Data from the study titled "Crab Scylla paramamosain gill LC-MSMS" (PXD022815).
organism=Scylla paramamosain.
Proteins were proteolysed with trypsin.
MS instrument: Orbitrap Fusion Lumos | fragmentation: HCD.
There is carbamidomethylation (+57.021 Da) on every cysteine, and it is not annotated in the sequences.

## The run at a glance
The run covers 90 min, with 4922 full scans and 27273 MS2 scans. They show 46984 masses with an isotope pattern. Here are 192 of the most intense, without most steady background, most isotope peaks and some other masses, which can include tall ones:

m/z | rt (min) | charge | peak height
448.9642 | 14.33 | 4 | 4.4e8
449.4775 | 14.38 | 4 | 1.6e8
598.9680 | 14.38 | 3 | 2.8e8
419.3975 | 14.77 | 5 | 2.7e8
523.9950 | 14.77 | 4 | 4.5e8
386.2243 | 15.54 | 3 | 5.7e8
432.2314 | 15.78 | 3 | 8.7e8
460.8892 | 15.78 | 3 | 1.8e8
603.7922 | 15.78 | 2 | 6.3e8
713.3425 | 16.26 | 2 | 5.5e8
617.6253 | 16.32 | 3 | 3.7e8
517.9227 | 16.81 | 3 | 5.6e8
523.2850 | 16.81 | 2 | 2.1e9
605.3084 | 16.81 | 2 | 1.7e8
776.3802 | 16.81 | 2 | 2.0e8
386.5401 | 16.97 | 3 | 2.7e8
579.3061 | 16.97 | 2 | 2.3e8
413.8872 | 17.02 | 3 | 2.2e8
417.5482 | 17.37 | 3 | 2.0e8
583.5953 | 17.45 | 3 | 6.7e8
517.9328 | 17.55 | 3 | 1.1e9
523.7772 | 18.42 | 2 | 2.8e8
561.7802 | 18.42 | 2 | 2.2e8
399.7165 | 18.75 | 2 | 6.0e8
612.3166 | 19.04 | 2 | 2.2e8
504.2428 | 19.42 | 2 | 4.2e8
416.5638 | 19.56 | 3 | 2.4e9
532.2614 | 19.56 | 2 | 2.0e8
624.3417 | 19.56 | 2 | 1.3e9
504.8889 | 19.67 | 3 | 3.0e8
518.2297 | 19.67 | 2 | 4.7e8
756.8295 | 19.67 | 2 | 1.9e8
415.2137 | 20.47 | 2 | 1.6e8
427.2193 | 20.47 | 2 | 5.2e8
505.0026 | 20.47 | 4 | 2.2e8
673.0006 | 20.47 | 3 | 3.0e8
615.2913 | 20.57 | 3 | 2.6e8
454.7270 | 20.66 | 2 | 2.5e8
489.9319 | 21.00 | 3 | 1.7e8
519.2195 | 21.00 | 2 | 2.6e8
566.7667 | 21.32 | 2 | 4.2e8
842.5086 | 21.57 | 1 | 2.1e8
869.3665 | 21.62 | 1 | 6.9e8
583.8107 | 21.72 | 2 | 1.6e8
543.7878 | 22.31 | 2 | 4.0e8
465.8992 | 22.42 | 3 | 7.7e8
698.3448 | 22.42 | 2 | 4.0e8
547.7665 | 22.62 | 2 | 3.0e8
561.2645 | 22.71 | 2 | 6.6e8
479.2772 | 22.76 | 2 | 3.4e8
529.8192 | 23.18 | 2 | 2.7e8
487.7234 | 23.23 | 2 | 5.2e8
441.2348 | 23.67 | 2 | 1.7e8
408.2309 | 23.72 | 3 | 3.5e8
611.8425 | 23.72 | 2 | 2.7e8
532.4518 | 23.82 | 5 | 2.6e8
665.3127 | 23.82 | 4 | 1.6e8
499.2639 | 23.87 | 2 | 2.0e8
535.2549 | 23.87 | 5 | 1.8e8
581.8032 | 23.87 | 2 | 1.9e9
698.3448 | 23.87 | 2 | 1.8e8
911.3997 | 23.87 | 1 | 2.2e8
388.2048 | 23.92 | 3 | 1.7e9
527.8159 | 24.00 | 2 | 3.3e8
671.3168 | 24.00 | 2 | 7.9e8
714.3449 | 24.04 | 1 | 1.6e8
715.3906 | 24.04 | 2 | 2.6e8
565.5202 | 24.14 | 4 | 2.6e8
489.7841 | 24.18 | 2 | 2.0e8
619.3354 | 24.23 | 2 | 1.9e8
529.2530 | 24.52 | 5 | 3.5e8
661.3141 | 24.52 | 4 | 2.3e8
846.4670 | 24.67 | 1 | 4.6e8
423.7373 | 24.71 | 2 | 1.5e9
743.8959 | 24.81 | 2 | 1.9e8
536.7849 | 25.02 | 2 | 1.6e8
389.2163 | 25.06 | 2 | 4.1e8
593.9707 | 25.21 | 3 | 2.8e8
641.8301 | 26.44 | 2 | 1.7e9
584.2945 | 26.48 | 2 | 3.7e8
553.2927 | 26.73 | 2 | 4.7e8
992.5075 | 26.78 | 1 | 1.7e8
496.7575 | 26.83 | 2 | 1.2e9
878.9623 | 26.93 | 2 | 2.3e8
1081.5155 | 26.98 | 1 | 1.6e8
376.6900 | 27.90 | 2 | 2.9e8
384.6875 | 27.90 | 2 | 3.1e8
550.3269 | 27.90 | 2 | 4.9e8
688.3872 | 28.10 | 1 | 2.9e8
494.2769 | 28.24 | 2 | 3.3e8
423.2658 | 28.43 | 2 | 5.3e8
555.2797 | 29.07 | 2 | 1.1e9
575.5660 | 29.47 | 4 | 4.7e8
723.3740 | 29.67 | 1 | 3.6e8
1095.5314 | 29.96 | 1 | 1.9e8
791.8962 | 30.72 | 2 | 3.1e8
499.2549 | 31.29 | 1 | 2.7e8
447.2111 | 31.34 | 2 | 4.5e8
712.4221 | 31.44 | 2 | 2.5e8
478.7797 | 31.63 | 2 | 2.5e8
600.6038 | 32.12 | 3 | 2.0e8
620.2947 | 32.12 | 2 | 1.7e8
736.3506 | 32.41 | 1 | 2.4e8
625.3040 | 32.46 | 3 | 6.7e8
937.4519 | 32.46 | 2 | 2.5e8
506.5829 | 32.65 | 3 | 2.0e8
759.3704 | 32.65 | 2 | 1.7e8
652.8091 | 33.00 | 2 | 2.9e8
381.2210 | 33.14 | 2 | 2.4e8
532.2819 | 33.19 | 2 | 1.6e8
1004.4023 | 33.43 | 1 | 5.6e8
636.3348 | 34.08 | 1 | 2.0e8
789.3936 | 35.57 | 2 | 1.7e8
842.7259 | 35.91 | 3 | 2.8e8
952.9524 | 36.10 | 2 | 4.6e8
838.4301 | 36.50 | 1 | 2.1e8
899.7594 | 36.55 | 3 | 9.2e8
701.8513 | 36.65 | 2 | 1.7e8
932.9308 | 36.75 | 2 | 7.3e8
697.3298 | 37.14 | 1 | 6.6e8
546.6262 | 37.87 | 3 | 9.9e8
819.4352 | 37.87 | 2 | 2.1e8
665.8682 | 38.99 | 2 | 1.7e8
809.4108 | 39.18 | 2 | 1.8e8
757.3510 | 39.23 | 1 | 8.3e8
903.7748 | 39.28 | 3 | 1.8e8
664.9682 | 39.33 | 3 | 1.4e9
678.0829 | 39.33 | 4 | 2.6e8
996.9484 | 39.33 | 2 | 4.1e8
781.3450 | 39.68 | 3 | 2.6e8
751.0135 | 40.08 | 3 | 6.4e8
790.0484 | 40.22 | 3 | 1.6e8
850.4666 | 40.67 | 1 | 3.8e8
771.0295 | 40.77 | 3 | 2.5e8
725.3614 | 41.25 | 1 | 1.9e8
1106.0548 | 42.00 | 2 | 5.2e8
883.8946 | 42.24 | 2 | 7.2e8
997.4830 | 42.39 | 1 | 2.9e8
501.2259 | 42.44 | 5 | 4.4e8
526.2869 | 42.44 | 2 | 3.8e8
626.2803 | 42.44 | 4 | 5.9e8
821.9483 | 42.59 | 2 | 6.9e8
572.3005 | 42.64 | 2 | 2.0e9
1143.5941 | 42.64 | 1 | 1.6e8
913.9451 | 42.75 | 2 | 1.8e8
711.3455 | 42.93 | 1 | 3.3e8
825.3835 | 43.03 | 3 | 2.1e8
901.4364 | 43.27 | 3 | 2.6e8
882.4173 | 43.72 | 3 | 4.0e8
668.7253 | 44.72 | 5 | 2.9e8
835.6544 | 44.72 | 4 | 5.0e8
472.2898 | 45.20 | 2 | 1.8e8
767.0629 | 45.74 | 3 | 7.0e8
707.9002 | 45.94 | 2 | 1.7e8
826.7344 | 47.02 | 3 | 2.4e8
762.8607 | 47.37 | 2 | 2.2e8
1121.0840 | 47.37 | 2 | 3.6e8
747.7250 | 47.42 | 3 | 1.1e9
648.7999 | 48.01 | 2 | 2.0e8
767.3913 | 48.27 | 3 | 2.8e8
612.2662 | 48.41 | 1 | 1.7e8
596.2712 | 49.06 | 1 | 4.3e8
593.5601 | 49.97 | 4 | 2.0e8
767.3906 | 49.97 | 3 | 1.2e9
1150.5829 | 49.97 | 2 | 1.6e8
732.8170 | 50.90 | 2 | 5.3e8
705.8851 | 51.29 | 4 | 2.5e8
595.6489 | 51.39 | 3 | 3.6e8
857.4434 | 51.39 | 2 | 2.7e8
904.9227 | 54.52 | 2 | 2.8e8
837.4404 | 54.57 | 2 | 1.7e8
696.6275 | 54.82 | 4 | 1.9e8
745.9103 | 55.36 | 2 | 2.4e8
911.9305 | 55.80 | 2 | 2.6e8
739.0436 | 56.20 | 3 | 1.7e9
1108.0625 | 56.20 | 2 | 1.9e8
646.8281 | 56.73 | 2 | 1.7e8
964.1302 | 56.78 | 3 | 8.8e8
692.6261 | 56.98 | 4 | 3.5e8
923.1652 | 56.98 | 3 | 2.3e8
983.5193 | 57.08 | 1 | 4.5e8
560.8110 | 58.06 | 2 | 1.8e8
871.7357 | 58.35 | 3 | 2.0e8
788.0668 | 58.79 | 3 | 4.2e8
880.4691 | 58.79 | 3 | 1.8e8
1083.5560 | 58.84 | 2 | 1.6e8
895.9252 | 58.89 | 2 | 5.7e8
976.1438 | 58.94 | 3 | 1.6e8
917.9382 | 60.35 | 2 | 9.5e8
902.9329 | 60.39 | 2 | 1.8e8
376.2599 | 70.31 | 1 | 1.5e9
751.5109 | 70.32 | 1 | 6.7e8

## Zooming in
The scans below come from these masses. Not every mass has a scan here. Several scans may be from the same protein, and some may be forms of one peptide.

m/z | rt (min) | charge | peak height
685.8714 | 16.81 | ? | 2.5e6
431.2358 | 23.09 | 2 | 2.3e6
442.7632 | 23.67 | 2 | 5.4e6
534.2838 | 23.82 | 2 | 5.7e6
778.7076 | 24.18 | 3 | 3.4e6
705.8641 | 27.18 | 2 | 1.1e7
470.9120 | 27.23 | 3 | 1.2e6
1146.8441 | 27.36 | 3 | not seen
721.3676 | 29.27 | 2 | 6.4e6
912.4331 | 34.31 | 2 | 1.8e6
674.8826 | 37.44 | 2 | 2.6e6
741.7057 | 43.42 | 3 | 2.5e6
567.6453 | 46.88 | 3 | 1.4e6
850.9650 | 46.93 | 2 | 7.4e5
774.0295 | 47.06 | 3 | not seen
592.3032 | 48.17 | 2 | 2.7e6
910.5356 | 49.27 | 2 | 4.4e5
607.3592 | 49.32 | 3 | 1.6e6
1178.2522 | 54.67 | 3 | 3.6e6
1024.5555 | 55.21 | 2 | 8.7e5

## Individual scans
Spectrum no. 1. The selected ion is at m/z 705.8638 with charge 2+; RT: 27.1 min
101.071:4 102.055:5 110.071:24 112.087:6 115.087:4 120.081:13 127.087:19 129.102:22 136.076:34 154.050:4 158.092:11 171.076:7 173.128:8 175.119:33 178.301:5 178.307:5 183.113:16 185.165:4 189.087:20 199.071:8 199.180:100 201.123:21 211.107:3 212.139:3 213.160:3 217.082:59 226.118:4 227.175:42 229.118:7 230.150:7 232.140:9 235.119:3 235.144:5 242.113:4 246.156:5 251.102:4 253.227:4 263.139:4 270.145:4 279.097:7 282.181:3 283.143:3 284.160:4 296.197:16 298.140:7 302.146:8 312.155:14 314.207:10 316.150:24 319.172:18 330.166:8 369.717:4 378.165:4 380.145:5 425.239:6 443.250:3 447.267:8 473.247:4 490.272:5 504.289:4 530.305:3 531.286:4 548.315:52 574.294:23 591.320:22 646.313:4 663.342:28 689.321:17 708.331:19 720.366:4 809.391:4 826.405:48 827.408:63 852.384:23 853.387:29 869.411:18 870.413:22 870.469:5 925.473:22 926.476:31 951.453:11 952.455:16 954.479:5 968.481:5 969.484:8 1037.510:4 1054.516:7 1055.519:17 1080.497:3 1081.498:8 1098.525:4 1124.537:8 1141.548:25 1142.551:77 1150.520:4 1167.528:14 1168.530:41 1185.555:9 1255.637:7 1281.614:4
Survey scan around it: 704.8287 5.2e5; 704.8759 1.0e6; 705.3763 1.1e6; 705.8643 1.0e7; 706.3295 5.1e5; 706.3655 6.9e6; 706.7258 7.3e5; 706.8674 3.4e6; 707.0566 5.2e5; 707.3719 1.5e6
Matched peaks: none
Candidate peptides: unassigned

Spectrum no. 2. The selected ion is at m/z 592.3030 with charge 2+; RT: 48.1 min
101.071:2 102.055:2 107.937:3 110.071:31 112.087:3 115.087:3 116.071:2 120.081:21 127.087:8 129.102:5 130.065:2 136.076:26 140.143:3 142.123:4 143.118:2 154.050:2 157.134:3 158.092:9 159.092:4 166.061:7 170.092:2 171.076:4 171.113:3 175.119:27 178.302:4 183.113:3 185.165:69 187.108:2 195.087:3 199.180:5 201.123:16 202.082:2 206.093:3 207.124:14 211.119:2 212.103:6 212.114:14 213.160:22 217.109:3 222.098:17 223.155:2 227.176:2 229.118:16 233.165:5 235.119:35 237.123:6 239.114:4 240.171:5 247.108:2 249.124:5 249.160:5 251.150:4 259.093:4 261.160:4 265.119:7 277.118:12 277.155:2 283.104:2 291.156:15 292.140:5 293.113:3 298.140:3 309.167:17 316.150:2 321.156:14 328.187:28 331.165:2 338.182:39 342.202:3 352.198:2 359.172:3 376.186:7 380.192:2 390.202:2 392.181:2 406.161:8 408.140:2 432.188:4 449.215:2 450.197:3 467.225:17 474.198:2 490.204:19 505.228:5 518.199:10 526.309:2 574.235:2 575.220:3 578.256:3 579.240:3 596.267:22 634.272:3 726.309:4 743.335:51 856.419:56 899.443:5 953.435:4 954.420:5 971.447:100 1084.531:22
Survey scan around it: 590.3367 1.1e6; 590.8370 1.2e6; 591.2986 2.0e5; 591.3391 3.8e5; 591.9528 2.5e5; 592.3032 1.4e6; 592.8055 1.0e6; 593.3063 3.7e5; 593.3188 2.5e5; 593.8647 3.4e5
Matched peaks: 175.119 [y1 +R] | 338.182 [y2 +Y] | 467.225 [y3 +E] | 596.267 [y4 +E] | 743.335 [y5 +F] | 856.419 [y6 +L] | 971.447 [y7 +D] | 1084.531 [y8 +L] | 213.160 [b2 +VL] | 328.187 [b3 +D] | 158.092 [y1-17] | 321.156 [y2-17] | 449.215 [y3-18] | 450.197 [y3-17] | 578.256 [y4-18] | 579.240 [y4-17] | 726.309 [y5-17] | 953.435 [y7-18] | 954.420 [y7-17] | 185.165 [a2] | 201.123 [int. LD-28] | 229.118 [int. LD] | 233.165 [int. LF-28] | 249.124 [int. FE-28] | 259.093 [int. EE] | 261.160 [int. LF] | 265.119 [int. EY-28] | 277.118 [int. FE] | 293.113 [int. EY] | 342.202 [int. LDL] | 376.186 [int. DLF] | 390.202 [int. LFE] | 406.161 [int. FEE] | 505.228 [int. DLFE] | 102.055 [Imm-E] | 112.087 [Imm-R-17] | 120.081 [Imm-F] | 136.076 [Imm-Y]
Candidate peptides:
* VLDLFEEYR (0.99)
From: Sulfite oxidase (O3P69_018271, A0AAW0TIW0)

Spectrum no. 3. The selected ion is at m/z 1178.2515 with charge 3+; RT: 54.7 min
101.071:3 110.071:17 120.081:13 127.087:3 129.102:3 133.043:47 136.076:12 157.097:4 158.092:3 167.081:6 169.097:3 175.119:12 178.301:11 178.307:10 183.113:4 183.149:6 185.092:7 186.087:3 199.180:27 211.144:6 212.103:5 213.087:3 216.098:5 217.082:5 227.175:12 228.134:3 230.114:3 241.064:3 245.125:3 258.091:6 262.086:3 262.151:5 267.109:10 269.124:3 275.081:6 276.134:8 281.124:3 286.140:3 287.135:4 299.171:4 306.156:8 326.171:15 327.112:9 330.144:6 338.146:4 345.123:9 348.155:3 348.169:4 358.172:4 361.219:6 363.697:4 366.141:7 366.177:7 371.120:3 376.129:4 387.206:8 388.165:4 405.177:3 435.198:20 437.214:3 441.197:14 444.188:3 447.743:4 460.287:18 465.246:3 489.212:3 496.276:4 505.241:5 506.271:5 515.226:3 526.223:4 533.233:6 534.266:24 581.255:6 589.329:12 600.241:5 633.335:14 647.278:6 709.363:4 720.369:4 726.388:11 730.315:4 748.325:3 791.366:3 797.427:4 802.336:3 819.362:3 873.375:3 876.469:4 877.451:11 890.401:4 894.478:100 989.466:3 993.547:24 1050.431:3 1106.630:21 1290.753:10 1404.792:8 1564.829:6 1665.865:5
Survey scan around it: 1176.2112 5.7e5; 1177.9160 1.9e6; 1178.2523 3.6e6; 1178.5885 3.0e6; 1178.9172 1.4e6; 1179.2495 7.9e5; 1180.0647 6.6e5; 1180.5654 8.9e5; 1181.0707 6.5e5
Matched peaks: 175.119 [y1 +R] | 262.151 [y2 +S] | 361.219 [y3 +V] | 460.287 [y4 +V] | 589.329 [y5 +E] | 726.388 [y6 +H] | 363.697 [y6^2+] | 797.427 [y7 +A] | 894.478 [y8 +P] | 447.743 [y8^2+] | 993.547 [y9 +V] | 1106.630 [y10 +L] | 1290.753 [y12 +LA] | 1404.792 [y13 +N] | 1564.829 [y14 +C] | 1665.865 [y15 +T] | 227.175 [b2 +LL] | 387.206 [b3 +C] | 158.092 [y1-17] | 245.125 [y2-17] | 709.363 [y6-17] | 876.469 [y8-18] | 877.451 [y8-17] | 199.180 [a2] | 157.097 [int. PS-28] | 167.081 [int. PS-18] | 169.097 [int. PA] | 185.092 [int. PS] | 186.087 [int. AN] | 212.103 [int. QT-18] | 216.098 [int. NT] | 217.082 [int. SE] | 228.134 [int. NL] | 230.114 [int. QT] | 258.091 [int. CP] | 262.086 [int. TC] | 267.109 [int. HE] | 269.124 [int. ANT-18] | 275.081 [int. CN] | 276.134 [int. FQ] | 287.135 [int. ANT] | 299.171 [int. NLA] | 306.156 [int. PAH] | 327.112 [int. CPS-18] | 330.144 [int. PSY-18] | 338.146 [int. AHE] | 345.123 [int. CPS] | 348.155 [int. PSY] | 348.169 [int. HEV-18] | 358.172 [int. ANTA] | 366.177 [int. HEV] | 376.129 [int. TCN] | 388.165 [int. CNL] | 405.177 [int. EFQ] | 435.198 [int. PAHE] | 437.214 [int. AHEV] | 465.246 [int. HEVV] | 489.212 [int. TCNL] | 533.233 [int. PSYGGA] | 534.266 [int. PAHEV] | 633.335 [int. PAHEVV] | 101.071 [Imm-Q] | 110.071 [Imm-H] | 120.081 [Imm-F] | 133.043 [Imm-C(cam)] | 136.076 [Imm-Y]
Candidate peptides:
* LLCPSYGGANTAAVSEFQTCNLALVPAHEVVSR via the M+1 peak (0.98)
From: Transferrin-like domain-containing protein (O3P69_000894, A0AAW0UVA1)

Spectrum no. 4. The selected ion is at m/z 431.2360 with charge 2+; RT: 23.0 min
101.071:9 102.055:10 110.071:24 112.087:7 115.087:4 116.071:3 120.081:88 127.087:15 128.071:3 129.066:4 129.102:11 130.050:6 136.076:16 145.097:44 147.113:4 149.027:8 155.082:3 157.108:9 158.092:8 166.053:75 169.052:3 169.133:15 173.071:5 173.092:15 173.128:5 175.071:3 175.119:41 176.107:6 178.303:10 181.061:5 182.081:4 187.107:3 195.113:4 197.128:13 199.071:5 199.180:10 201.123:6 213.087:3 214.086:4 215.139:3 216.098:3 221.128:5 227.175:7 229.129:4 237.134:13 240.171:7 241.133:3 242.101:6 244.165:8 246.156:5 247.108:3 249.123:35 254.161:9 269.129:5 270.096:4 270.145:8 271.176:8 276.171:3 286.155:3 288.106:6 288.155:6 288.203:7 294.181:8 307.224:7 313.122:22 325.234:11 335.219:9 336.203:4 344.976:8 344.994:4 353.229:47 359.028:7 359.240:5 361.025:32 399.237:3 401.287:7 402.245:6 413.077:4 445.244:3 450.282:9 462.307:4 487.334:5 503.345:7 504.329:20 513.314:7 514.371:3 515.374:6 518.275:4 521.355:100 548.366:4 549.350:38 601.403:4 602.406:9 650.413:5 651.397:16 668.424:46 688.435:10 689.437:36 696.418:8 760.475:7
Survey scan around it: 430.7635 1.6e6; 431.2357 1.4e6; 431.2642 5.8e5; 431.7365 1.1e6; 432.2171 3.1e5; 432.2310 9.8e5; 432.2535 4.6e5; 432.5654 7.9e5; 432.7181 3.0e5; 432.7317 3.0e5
Matched peaks: 166.053 [y1 +M(ox)] | 313.122 [y2 +F] | 254.161 [b2 +RP] | 353.229 [b3 +V] | 450.282 [b4 +P] | 549.350 [b5 +V] | 696.418 [b6 +F] | 102.055 [y1-64] | 249.123 [y2-64] | 445.244 [y4-64] | 237.134 [b2-17] | 335.219 [b3-18] | 336.203 [b3-17] | 325.234 [a3] | 521.355 [a5] | 668.424 [a6] | 399.237 [parent-64^2+] | 294.181 [int. PVP] | 112.087 [Imm-R-17] | 120.081 [Imm-F]
Candidate peptides:
* RPVPVFM(ox) (0.95)
From: Transferrin-like domain-containing protein (O3P69_000894, A0AAW0UVA1)

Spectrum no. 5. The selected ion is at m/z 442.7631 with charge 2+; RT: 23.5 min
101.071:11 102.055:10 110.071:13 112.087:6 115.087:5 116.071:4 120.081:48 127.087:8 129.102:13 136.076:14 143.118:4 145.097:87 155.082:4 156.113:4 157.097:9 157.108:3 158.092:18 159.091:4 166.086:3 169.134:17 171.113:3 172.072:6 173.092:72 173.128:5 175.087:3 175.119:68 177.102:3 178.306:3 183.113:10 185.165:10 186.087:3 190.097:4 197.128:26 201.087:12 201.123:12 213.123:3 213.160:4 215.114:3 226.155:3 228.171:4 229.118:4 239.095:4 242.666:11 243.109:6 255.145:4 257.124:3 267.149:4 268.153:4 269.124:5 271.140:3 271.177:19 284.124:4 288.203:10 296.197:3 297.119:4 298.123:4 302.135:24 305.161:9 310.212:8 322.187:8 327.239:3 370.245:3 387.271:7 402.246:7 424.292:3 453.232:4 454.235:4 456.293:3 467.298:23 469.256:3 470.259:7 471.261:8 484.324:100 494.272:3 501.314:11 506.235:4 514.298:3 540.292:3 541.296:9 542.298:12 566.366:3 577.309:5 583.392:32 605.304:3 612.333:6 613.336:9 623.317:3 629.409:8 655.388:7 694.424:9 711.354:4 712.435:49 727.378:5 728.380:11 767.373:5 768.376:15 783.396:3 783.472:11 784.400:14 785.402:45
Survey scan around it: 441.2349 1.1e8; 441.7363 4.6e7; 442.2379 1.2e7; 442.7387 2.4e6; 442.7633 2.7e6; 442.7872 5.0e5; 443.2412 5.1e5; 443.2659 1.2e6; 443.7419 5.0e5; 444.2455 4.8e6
Matched peaks: 175.119 [y1 +R] | 288.203 [y2 +L] | 387.271 [y3 +V] | 484.324 [y4 +P] | 242.666 [y4^2+] | 583.392 [y5 +V] | 712.435 [y6 +E] | 783.472 [y7 +A] | 173.092 [b2 +TA] | 302.135 [b3 +E] | 157.108 [y1-18] | 158.092 [y1-17] | 271.177 [y2-17] | 370.245 [y3-17] | 467.298 [y4-17] | 566.366 [y5-17] | 694.424 [y6-18] | 155.082 [b2-18] | 284.124 [b3-18] | 145.097 [a2] | 169.134 [int. VP-28] | 185.165 [int. VL-28] | 197.128 [int. VP] | 201.087 [int. AE] | 201.123 [int. EV-28] | 213.160 [int. VL] | 229.118 [int. EV] | 296.197 [int. VPV] | 310.212 [int. PVL] | 102.055 [Imm-E] | 112.087 [Imm-R-17]
Candidate peptides:
* TAEVPVLR (0.99)
From: Sulfite oxidase (O3P69_018271, A0AAW0TIW0)

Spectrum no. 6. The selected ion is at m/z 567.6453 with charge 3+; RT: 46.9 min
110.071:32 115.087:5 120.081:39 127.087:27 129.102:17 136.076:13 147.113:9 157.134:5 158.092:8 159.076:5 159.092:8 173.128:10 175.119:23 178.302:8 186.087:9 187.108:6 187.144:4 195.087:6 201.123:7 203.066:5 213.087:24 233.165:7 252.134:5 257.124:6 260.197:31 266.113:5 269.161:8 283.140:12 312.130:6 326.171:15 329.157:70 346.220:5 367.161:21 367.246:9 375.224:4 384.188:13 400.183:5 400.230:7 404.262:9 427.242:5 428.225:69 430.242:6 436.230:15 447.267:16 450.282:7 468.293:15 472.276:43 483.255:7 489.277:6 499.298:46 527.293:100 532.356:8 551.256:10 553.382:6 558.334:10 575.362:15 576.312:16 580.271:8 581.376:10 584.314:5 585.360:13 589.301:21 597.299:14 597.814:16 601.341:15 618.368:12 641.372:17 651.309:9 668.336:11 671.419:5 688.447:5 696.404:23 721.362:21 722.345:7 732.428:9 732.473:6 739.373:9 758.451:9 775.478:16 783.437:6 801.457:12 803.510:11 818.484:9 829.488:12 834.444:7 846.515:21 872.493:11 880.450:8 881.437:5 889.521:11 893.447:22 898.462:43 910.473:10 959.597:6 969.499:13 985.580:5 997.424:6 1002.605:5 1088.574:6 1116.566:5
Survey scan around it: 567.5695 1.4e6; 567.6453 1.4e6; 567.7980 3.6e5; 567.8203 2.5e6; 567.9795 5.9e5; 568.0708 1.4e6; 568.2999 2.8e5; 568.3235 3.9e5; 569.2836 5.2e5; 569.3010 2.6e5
Matched peaks: 147.113 [y1 +K] | 260.197 [y2 +I] | 375.224 [y3 +D] | 472.276 [y4 +P] | 585.360 [y5 +L] | 732.428 [y6 +F] | 367.246 [b3 +RPI] | 468.293 [b4 +T] | 581.376 [b5 +L] | 696.404 [b6 +D] | 783.437 [b7 +S] | 898.462 [b8 +D] | 969.499 [b9 +A] | 1116.566 [b10 +F] | 129.102 [y1-18] | 175.119 [b3-18^2+] | 450.282 [b4-18] | 880.450 [b8-18] | 881.437 [b8-17] | 553.382 [a5] | 1088.574 [a10] | 326.171 [int. LPD] | 120.081 [Imm-F]
Candidate peptides:
* RPITLDSDAFLPDIK (0.99)
From: Transferrin-like domain-containing protein (O3P69_000894, A0AAW0UVA1)

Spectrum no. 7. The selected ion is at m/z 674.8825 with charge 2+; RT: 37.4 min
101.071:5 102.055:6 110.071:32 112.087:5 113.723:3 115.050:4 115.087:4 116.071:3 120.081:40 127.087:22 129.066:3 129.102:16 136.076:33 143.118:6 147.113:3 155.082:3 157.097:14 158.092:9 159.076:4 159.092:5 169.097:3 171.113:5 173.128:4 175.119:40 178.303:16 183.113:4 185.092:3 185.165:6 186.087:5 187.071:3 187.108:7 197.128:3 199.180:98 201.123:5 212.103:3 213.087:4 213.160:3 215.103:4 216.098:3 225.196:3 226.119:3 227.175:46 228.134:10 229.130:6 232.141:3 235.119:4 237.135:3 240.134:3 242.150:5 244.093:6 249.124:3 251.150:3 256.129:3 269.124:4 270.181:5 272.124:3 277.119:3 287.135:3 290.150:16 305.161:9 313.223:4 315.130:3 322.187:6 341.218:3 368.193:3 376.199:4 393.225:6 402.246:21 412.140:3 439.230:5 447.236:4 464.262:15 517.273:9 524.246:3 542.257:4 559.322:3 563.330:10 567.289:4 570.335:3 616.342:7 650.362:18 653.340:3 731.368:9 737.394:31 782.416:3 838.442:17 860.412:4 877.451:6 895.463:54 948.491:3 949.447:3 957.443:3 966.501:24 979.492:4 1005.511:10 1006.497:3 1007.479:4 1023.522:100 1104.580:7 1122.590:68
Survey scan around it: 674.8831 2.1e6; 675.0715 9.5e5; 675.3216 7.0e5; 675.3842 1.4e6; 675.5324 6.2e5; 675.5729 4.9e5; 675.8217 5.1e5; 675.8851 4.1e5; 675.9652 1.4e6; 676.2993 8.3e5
Matched peaks: 175.119 [y1 +R] | 322.187 [y2 +F] | 393.225 [y3 +A] | 464.262 [y4 +A] | 563.330 [y5 +V] | 650.362 [y6 +S] | 737.394 [y7 +S] | 838.442 [y8 +T] | 895.463 [y9 +G] | 966.501 [y10 +A] | 1023.522 [y11 +G] | 1122.590 [y12 +V] | 227.175 [b2 +LI] | 158.092 [y1-17] | 305.161 [y2-17] | 376.199 [y3-17] | 447.236 [y4-17] | 877.451 [y9-18] | 439.230 [y9-18^2+] | 948.491 [y10-18] | 1005.511 [y11-18] | 1006.497 [y11-17] | 1104.580 [y12-18] | 199.180 [a2] | 101.071 [int. GA-28] | 129.066 [int. GA] | 129.102 [int. VG-28] | 143.118 [int. VA-28] | 157.097 [int. VG] | 159.076 [int. GT] | 169.097 [int. SV-18] | 171.113 [int. VA] | 185.165 [int. IV-28] | 186.087 [int. GAG] | 187.108 [int. SV] | 213.160 [int. IV] | 228.134 [int. VGA] | 242.150 [int. VAA] | 270.181 [int. IVG] | 287.135 [int. GAGT] | 290.150 [int. AAF] | 341.218 [int. IVGA] | 112.087 [Imm-R-17] | 120.081 [Imm-F]
Candidate peptides:
* LIVGAGTSSVAAFR (0.99)
From: Apoptosis-inducing factor 1, mitochondrial (O3P69_002354, A0AAW0V5Z0)

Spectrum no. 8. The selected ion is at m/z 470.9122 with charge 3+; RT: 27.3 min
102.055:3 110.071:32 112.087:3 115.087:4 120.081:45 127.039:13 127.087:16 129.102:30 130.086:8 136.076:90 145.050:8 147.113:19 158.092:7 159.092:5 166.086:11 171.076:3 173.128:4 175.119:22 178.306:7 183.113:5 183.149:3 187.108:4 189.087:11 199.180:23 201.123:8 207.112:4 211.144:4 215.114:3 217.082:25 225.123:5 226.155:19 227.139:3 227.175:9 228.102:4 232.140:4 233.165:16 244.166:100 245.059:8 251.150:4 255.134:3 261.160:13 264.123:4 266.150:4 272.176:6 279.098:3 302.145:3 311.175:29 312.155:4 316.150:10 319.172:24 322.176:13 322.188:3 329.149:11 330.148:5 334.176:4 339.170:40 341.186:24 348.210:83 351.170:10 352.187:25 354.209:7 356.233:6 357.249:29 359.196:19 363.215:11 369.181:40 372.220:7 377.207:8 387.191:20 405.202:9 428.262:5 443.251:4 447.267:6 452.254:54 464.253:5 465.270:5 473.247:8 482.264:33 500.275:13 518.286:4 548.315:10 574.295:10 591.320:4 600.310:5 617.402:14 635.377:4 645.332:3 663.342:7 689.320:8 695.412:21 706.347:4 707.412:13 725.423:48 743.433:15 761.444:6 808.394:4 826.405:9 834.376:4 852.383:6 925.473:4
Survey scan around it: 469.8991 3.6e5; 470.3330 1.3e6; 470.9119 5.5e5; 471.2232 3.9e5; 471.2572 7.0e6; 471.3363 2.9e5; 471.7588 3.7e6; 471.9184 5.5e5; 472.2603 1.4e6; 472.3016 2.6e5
Matched peaks: none
Candidate peptides: no peptide assigned

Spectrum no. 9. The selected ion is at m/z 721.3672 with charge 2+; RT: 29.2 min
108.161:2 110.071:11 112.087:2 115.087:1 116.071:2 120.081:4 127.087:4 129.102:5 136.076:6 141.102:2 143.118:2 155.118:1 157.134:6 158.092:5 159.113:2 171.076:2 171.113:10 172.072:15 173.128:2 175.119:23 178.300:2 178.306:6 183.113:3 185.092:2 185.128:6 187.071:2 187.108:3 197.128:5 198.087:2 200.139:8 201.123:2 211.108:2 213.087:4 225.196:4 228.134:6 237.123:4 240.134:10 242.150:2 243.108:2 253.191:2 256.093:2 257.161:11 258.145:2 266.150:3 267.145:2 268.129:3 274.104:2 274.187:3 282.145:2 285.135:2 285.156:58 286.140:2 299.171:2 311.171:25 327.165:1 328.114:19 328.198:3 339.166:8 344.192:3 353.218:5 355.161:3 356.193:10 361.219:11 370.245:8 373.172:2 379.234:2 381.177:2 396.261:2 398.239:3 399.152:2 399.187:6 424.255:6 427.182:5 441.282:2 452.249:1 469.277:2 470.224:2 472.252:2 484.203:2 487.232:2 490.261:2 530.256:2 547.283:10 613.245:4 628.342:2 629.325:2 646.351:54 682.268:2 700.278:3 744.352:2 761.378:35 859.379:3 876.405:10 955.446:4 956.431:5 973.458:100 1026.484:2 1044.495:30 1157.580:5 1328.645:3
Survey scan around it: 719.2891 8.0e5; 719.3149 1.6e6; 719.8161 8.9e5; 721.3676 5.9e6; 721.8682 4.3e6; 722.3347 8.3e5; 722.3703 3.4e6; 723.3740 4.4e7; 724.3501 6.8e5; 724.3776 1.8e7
Matched peaks: 175.119 [y1 +R] | 274.187 [y2 +V] | 361.219 [y3 +S] | 490.261 [y4 +E] | 547.283 [y5 +G] | 646.351 [y6 +V] | 761.378 [y7 +D] | 876.405 [y8 +D] | 973.458 [y9 +P] | 487.232 [y9^2+] | 1044.495 [y10 +A] | 1157.580 [y11 +L] | 1328.645 [y13 +GN] | 171.113 [b2 +IG] | 285.156 [b3 +N] | 398.239 [b4 +L] | 469.277 [b5 +A] | 158.092 [y1-17] | 344.192 [y3-17] | 472.252 [y4-18] | 530.256 [y5-17] | 628.342 [y6-18] | 629.325 [y6-17] | 744.352 [y7-17] | 859.379 [y8-17] | 955.446 [y9-18] | 956.431 [y9-17] | 1026.484 [y10-18] | 267.145 [b3-18] | 268.129 [b3-17] | 452.249 [b5-17] | 143.118 [a2] | 257.161 [a3] | 370.245 [a4] | 441.282 [a5] | 157.134 [int. LA-28] | 159.113 [int. SV-28] | 172.072 [int. GN] | 185.092 [int. PD-28] | 185.128 [int. LA] | 187.071 [int. GE] | 187.108 [int. SV] | 200.139 [int. NL-28] | 213.087 [int. PD] | 228.134 [int. NL] | 256.093 [int. GES-18] | 274.104 [int. GES] | 286.140 [int. VGE] | 299.171 [int. NLA] | 328.114 [int. PDD] | 356.193 [int. GNLA] | 373.172 [int. VGES] | 399.152 [int. APDD] | 427.182 [int. PDDV] | 484.203 [int. PDDVG] | 613.245 [int. PDDVGE] | 112.087 [Imm-R-17]
Candidate peptides:
* IGNLAPDDVGESVR (0.99)
From: Sulfite oxidase (O3P69_018271, A0AAW0TIW0)

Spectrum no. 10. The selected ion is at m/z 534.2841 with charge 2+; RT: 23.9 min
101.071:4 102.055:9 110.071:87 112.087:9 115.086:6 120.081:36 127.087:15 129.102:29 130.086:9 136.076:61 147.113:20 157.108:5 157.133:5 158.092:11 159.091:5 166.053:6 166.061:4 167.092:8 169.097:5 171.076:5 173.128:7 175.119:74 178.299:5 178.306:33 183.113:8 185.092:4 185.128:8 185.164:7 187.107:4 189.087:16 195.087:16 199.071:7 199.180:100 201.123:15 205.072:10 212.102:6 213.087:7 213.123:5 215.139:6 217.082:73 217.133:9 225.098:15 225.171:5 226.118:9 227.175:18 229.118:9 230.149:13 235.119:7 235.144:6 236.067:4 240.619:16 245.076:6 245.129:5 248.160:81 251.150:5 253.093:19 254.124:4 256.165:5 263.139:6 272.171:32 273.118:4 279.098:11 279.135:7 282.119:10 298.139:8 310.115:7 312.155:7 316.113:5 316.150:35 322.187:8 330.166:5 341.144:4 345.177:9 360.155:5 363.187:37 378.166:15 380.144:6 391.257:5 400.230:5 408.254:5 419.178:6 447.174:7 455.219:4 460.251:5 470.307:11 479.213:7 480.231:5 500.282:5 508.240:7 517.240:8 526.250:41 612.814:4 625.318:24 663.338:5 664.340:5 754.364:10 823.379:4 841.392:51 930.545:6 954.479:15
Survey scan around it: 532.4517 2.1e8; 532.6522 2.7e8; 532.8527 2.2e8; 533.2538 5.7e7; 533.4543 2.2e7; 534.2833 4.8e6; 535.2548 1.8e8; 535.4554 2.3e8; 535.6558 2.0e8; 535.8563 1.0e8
Matched peaks: 147.113 [y1 +K] | 248.160 [y2 +T] | 363.187 [y3 +D] | 526.250 [y4 +Y] | 625.318 [y5 +V] | 754.364 [y6 +E] | 841.392 [y7 +S] | 954.479 [y8 +L] | 227.175 [b2 +LL] | 129.102 [y1-18] | 130.086 [y1-17] | 230.149 [y2-18] | 345.177 [y3-18] | 508.240 [y4-18] | 823.379 [y7-18] | 199.180 [a2] | 298.139 [int. SEV-18] | 312.155 [int. LSE-18] | 316.150 [int. SEV] | 330.166 [int. LSE] | 378.166 [int. VYD] | 380.144 [int. YDT] | 479.213 [int. SEVY] | 102.055 [Imm-E] | 136.076 [Imm-Y]
Candidate peptides:
* LLSEVYDTK (0.99)
From: Transferrin-like domain-containing protein (O3P69_000894, A0AAW0UVA1)

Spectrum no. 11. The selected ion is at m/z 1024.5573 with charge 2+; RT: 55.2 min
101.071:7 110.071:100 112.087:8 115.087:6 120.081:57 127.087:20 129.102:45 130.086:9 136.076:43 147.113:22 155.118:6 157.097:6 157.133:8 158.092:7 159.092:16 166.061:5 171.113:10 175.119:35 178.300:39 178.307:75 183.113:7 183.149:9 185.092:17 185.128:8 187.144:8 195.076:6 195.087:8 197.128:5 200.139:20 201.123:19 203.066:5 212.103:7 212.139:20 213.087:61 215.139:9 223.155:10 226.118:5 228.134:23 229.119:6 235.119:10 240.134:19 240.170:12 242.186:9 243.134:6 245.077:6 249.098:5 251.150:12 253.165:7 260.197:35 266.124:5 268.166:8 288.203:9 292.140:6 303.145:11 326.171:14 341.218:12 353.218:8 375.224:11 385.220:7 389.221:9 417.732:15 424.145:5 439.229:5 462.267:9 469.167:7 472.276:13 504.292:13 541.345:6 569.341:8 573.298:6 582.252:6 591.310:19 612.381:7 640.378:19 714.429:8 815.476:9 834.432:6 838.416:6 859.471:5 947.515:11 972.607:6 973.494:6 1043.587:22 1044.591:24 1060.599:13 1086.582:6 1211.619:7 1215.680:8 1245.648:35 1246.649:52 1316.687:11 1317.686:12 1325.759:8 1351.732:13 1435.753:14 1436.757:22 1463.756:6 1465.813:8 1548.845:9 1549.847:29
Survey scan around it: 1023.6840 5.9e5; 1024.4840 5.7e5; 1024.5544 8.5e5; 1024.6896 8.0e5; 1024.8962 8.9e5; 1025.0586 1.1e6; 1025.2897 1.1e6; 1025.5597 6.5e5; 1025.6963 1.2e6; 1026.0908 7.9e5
Against scan 6, the neutral mass is about 347.19 Da heavier. The peaks in common include that scan's y1, y2, y3 and y4. Moved by the same mass: scan 6's b3 to 714.429 (b6 here), b4 to 815.476 (b7 here), b6 to 1043.587 (b9 here), b8 to 1245.648 (b11 here), b9 to 1316.687 (b12 here).
Matched peaks: 147.113 [y1 +K] | 260.197 [y2 +I] | 375.224 [y3 +D] | 472.276 [y4 +P] | 185.128 [b2 +AL] | 504.292 [b4 +YR] | 714.429 [b6 +PI] | 815.476 [b7 +T] | 1043.587 [b9 +LD] | 1245.648 [b11 +SD] | 1316.687 [b12 +A] | 1463.756 [b13 +F] | 129.102 [y1-18] | 130.086 [y1-17] | 242.186 [y2-18] | 157.133 [a2] | 1435.753 [a13] | 326.171 [int. LPD] | 112.087 [Imm-R-17] | 120.081 [Imm-F] | 136.076 [Imm-Y] | 1044.591 [b9 13C] | 1246.649 [b11 13C] | 1317.686 [b12 13C] | 1436.757 [a13 13C]
Candidate peptides:
* ALYRPITLDSDAFLPDIK (0.99)
From: Transferrin-like domain-containing protein (O3P69_000894, A0AAW0UVA1)

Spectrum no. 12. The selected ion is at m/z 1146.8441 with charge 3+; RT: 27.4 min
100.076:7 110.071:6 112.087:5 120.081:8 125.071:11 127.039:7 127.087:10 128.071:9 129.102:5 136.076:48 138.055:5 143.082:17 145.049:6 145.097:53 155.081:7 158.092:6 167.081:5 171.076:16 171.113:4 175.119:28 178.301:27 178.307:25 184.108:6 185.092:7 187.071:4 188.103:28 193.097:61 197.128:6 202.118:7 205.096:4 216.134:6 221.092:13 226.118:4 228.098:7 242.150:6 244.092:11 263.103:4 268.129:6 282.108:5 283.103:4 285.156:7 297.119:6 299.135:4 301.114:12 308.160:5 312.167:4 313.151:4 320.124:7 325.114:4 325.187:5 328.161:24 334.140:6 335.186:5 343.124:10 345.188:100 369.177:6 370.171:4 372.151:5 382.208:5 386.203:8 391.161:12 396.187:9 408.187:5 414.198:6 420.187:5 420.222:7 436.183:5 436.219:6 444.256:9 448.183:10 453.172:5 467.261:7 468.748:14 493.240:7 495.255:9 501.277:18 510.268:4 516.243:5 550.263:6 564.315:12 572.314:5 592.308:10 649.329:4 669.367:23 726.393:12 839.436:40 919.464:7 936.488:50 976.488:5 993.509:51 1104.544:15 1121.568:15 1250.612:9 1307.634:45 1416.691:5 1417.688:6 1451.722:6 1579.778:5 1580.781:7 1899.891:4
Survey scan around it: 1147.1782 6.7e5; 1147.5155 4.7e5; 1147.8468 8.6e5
Matched peaks: none
Candidate peptides: none found

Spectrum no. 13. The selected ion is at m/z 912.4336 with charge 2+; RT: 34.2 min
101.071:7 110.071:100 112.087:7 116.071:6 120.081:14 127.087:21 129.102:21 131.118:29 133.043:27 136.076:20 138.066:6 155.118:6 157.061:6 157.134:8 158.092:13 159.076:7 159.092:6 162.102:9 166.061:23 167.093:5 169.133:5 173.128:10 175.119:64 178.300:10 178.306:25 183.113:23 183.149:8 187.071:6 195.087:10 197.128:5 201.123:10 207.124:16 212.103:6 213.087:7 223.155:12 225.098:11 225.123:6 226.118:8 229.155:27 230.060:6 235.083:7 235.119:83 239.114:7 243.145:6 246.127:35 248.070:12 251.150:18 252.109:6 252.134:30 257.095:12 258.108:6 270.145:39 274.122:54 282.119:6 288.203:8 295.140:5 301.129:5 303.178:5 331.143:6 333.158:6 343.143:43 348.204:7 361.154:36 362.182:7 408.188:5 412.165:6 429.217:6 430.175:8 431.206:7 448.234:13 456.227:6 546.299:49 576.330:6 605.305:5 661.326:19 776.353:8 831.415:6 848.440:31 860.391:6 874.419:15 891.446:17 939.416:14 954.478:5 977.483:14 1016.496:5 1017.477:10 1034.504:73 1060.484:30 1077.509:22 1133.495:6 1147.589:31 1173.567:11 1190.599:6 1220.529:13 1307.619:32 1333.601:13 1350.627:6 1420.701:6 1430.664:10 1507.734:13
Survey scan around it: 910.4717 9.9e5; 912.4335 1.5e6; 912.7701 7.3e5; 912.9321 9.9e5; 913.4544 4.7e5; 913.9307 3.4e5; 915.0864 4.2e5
Matched peaks: none
Candidate peptides: unassigned

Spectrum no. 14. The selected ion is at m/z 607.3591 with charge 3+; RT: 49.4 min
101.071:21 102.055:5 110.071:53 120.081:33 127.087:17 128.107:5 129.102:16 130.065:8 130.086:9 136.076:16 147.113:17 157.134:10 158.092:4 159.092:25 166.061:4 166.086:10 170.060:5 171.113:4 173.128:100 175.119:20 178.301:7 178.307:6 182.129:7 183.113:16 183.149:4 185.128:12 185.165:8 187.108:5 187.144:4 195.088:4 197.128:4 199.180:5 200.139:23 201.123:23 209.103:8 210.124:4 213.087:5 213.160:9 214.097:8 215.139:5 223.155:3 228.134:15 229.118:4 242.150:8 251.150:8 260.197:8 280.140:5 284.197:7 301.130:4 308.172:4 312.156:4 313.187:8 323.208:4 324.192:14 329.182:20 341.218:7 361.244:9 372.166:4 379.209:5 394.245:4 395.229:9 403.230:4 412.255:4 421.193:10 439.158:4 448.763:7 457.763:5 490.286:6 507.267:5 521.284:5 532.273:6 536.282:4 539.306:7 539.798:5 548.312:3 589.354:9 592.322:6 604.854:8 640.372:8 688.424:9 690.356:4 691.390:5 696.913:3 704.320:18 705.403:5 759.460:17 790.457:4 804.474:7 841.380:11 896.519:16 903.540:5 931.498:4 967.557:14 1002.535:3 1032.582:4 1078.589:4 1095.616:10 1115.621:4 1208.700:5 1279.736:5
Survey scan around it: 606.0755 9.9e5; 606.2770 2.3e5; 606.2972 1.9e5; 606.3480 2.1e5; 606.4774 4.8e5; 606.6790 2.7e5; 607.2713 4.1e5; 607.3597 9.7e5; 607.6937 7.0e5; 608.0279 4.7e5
Matched peaks: 147.113 [y1 +K] | 260.197 [y2 +L] | 361.244 [y3 +T] | 490.286 [y4 +E] | 589.354 [y5 +V] | 688.424 [y6 +V] | 759.460 [y7 +A] | 896.519 [y8 +H] | 448.763 [y8^2+] | 967.557 [y9 +A] | 1095.616 [y10 +Q] | 548.312 [y10^2+] | 1208.700 [y11 +I] | 604.854 [y11^2+] | 1279.736 [y12 +A] | 640.372 [y12^2+] | 696.913 [y13^2+ +L] | 201.123 [b2 +SI] | 329.182 [b3 +Q] | 129.102 [y1-18] | 130.086 [y1-17] | 1078.589 [y10-17] | 539.306 [y10-18^2+] | 539.798 [y10-17^2+] | 183.113 [b2-18] | 312.156 [b3-17] | 1115.621 [b11-17] | 173.128 [a2] | 157.134 [int. LA-28] | 171.113 [int. AV] | 185.128 [int. LA] | 185.165 [int. VL-28] | 187.144 [int. TL-28] | 197.128 [int. TL-18] | 200.139 [int. QV-28] | 209.103 [int. AH] | 213.160 [int. VL] | 215.139 [int. TL] | 228.134 [int. QV] | 229.118 [int. VE] | 242.150 [int. IQ] | 280.140 [int. AHA] | 284.197 [int. VLA] | 308.172 [int. HAV] | 313.187 [int. AIQ] | 341.218 [int. IQV] | 379.209 [int. AHAV] | 412.255 [int. QVLA] | 101.071 [Imm-Q] | 102.055 [Imm-E] | 110.071 [Imm-H]
Candidate peptides:
* SIQVLAIQAHAVVETLK (0.99)
From: Transferrin-like domain-containing protein (O3P69_000894, A0AAW0UVA1)

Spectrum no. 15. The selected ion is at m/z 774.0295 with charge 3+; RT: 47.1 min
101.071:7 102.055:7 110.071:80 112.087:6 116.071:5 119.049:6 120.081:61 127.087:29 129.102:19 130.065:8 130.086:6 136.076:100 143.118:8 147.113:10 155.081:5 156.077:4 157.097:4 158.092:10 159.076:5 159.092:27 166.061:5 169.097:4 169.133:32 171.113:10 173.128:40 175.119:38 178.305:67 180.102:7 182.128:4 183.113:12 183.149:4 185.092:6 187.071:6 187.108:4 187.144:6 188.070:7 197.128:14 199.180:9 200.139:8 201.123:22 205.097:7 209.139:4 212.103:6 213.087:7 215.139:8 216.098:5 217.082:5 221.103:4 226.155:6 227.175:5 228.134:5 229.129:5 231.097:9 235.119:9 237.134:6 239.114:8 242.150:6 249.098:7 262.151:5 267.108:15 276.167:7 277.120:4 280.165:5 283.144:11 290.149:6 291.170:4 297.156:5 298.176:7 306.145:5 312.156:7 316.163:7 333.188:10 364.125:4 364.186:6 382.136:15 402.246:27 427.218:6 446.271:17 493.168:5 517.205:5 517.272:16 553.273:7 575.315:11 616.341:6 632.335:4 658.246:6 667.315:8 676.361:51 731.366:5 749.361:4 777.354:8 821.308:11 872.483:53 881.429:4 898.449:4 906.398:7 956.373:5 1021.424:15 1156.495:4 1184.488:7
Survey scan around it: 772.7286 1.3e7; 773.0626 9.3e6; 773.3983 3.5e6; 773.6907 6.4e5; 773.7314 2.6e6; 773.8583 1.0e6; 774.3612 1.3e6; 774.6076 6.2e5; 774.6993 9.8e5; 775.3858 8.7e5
Matched peaks: 175.119 [y1 +R] | 262.151 [y2 +S] | 333.188 [y3 +A] | 446.271 [y4 +L] | 575.315 [y5 +E] | 676.361 [y6 +T] | 872.483 [y8 +PV] | 201.123 [b2 +SI] | 364.186 [b3 +Y] | 777.354 [b6 +FEH] | 906.398 [b7 +E] | 1021.424 [b8 +D] | 1184.488 [b9 +Y] | 158.092 [y1-17] | 316.163 [y3-17] | 183.113 [b2-18] | 173.128 [a2] | 749.361 [a6] | 1156.495 [a9] | 159.076 [int. AS] | 169.133 [int. PV-28] | 197.128 [int. PV] | 213.087 [int. TE-18] | 231.097 [int. TE] | 239.114 [int. EH-28] | 249.098 [int. EH-18] | 267.108 [int. EH] | 277.120 [int. FE] | 280.165 [int. TPV-18] | 298.176 [int. TPV] | 364.125 [int. HED-18] | 382.136 [int. HED] | 427.218 [int. PVTE] | 102.055 [Imm-E] | 110.071 [Imm-H] | 112.087 [Imm-R-17] | 120.081 [Imm-F] | 136.076 [Imm-Y]
Candidate peptides:
* SIYFEHEDYYTPVTELASR (0.99)
From: Apoptosis-inducing factor 1, mitochondrial (O3P69_002354, A0AAW0V5Z0)

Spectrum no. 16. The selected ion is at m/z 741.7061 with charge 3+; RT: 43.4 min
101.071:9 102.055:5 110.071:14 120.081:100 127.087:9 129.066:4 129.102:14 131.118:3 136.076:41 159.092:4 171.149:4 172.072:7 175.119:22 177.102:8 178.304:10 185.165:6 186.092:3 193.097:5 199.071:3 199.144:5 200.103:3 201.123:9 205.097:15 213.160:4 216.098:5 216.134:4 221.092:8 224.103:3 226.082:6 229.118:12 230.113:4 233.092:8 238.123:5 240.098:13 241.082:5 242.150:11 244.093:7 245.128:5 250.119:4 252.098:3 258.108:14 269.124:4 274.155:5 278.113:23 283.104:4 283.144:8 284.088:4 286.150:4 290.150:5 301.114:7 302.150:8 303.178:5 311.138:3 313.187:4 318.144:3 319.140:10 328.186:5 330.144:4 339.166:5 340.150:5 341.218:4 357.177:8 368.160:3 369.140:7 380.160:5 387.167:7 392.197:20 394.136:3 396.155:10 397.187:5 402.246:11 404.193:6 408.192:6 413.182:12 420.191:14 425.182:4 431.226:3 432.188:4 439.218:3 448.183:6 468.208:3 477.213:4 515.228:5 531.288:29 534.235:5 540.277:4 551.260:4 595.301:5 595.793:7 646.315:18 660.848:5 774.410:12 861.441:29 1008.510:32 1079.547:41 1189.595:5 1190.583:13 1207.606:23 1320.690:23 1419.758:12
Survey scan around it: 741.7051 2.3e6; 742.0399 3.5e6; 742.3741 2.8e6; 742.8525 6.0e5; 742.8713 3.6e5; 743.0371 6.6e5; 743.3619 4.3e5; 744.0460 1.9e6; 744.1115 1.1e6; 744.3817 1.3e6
Matched peaks: 175.119 [y1 +R] | 303.178 [y2 +Q] | 402.246 [y3 +V] | 531.288 [y4 +E] | 646.315 [y5 +D] | 774.410 [y6 +K] | 861.441 [y7 +S] | 431.226 [y7^2+] | 1008.510 [y8 +F] | 1079.547 [y9 +A] | 540.277 [y9^2+] | 1207.606 [y10 +Q] | 1320.690 [y11 +L] | 660.848 [y11^2+] | 1419.758 [y12 +V] | 205.097 [b2 +FG] | 319.140 [b3 +N] | 448.183 [b4 +E] | 286.150 [y2-17] | 1189.595 [y10-18] | 1190.583 [y10-17] | 595.301 [y10-18^2+] | 595.793 [y10-17^2+] | 177.102 [a2] | 171.149 [int. VV-28] | 172.072 [int. GN] | 185.165 [int. VL-28] | 199.144 [int. VV] | 200.103 [int. QA] | 201.123 [int. EV-28] | 213.160 [int. VL] | 216.098 [int. NE-28] | 216.134 [int. SK] | 226.082 [int. NE-18] | 229.118 [int. EV] | 230.113 [int. EQ-28] | 240.098 [int. EQ-18] | 242.150 [int. LQ] | 244.093 [int. NE] | 258.108 [int. EQ] | 283.104 [int. GNE-18] | 301.114 [int. GNE] | 313.187 [int. LQA] | 328.186 [int. EVV] | 339.166 [int. QEV-18] | 341.218 [int. VLQ] | 357.177 [int. QEV] | 101.071 [Imm-Q] | 102.055 [Imm-E] | 120.081 [Imm-F]
Candidate peptides:
* FGNEQEVVLQAFSKDEVQR (0.99)
From: Transferrin-like domain-containing protein (O3P69_000894, A0AAW0UVA1)

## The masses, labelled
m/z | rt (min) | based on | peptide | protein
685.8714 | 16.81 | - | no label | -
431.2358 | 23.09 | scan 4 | RPVPVFM(ox) | Transferrin-like domain-containing protein (A0AAW0UVA1)
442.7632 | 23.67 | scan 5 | TAEVPVLR | Sulfite oxidase (A0AAW0TIW0)
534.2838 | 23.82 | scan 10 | LLSEVYDTK | Transferrin-like domain-containing protein (A0AAW0UVA1)
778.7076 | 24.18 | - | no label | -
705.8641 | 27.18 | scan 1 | no label | -
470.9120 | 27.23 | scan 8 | no label | -
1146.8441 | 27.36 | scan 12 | no label | -
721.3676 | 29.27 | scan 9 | IGNLAPDDVGESVR | Sulfite oxidase (A0AAW0TIW0)
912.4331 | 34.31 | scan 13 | no label | -
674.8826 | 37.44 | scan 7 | LIVGAGTSSVAAFR | Apoptosis-inducing factor 1, mitochondrial (A0AAW0V5Z0)
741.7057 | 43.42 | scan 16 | FGNEQEVVLQAFSKDEVQR | Transferrin-like domain-containing protein (A0AAW0UVA1)
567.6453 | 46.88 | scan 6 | RPITLDSDAFLPDIK | Transferrin-like domain-containing protein (A0AAW0UVA1)
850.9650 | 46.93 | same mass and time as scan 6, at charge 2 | RPITLDSDAFLPDIK | Transferrin-like domain-containing protein (A0AAW0UVA1)
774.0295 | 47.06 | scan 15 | SIYFEHEDYYTPVTELASR | Apoptosis-inducing factor 1, mitochondrial (A0AAW0V5Z0)
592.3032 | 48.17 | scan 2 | VLDLFEEYR | Sulfite oxidase (A0AAW0TIW0)
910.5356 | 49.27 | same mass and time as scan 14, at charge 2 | SIQVLAIQAHAVVETLK | Transferrin-like domain-containing protein (A0AAW0UVA1)
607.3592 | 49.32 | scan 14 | SIQVLAIQAHAVVETLK | Transferrin-like domain-containing protein (A0AAW0UVA1)
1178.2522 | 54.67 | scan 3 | LLCPSYGGANTAAVSEFQTCNLALVPAHEVVSR via the M+1 peak | Transferrin-like domain-containing protein (A0AAW0UVA1)
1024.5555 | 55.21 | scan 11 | ALYRPITLDSDAFLPDIK | Transferrin-like domain-containing protein (A0AAW0UVA1)

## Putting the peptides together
- Scans 2, 5 and 9: 3 peptides of Sulfite oxidase (O3P69_018271, A0AAW0TIW0). These scans cover residues 137-159 and 485-492 of its 538 residues.
- Scans 3, 4, 6, 10, 11, 14 and 16: 7 peptides of Transferrin-like domain-containing protein (O3P69_000894, A0AAW0UVA1). These scans cover residues 136-154, 184-201, 320-326, 339-355, 462-470 and 632-664 of its 1377 residues.
- Scans 7 and 15: 2 peptides of Apoptosis-inducing factor 1, mitochondrial (O3P69_002354, A0AAW0V5Z0). These scans cover residues 655-668 and 722-740 of its 1130 residues.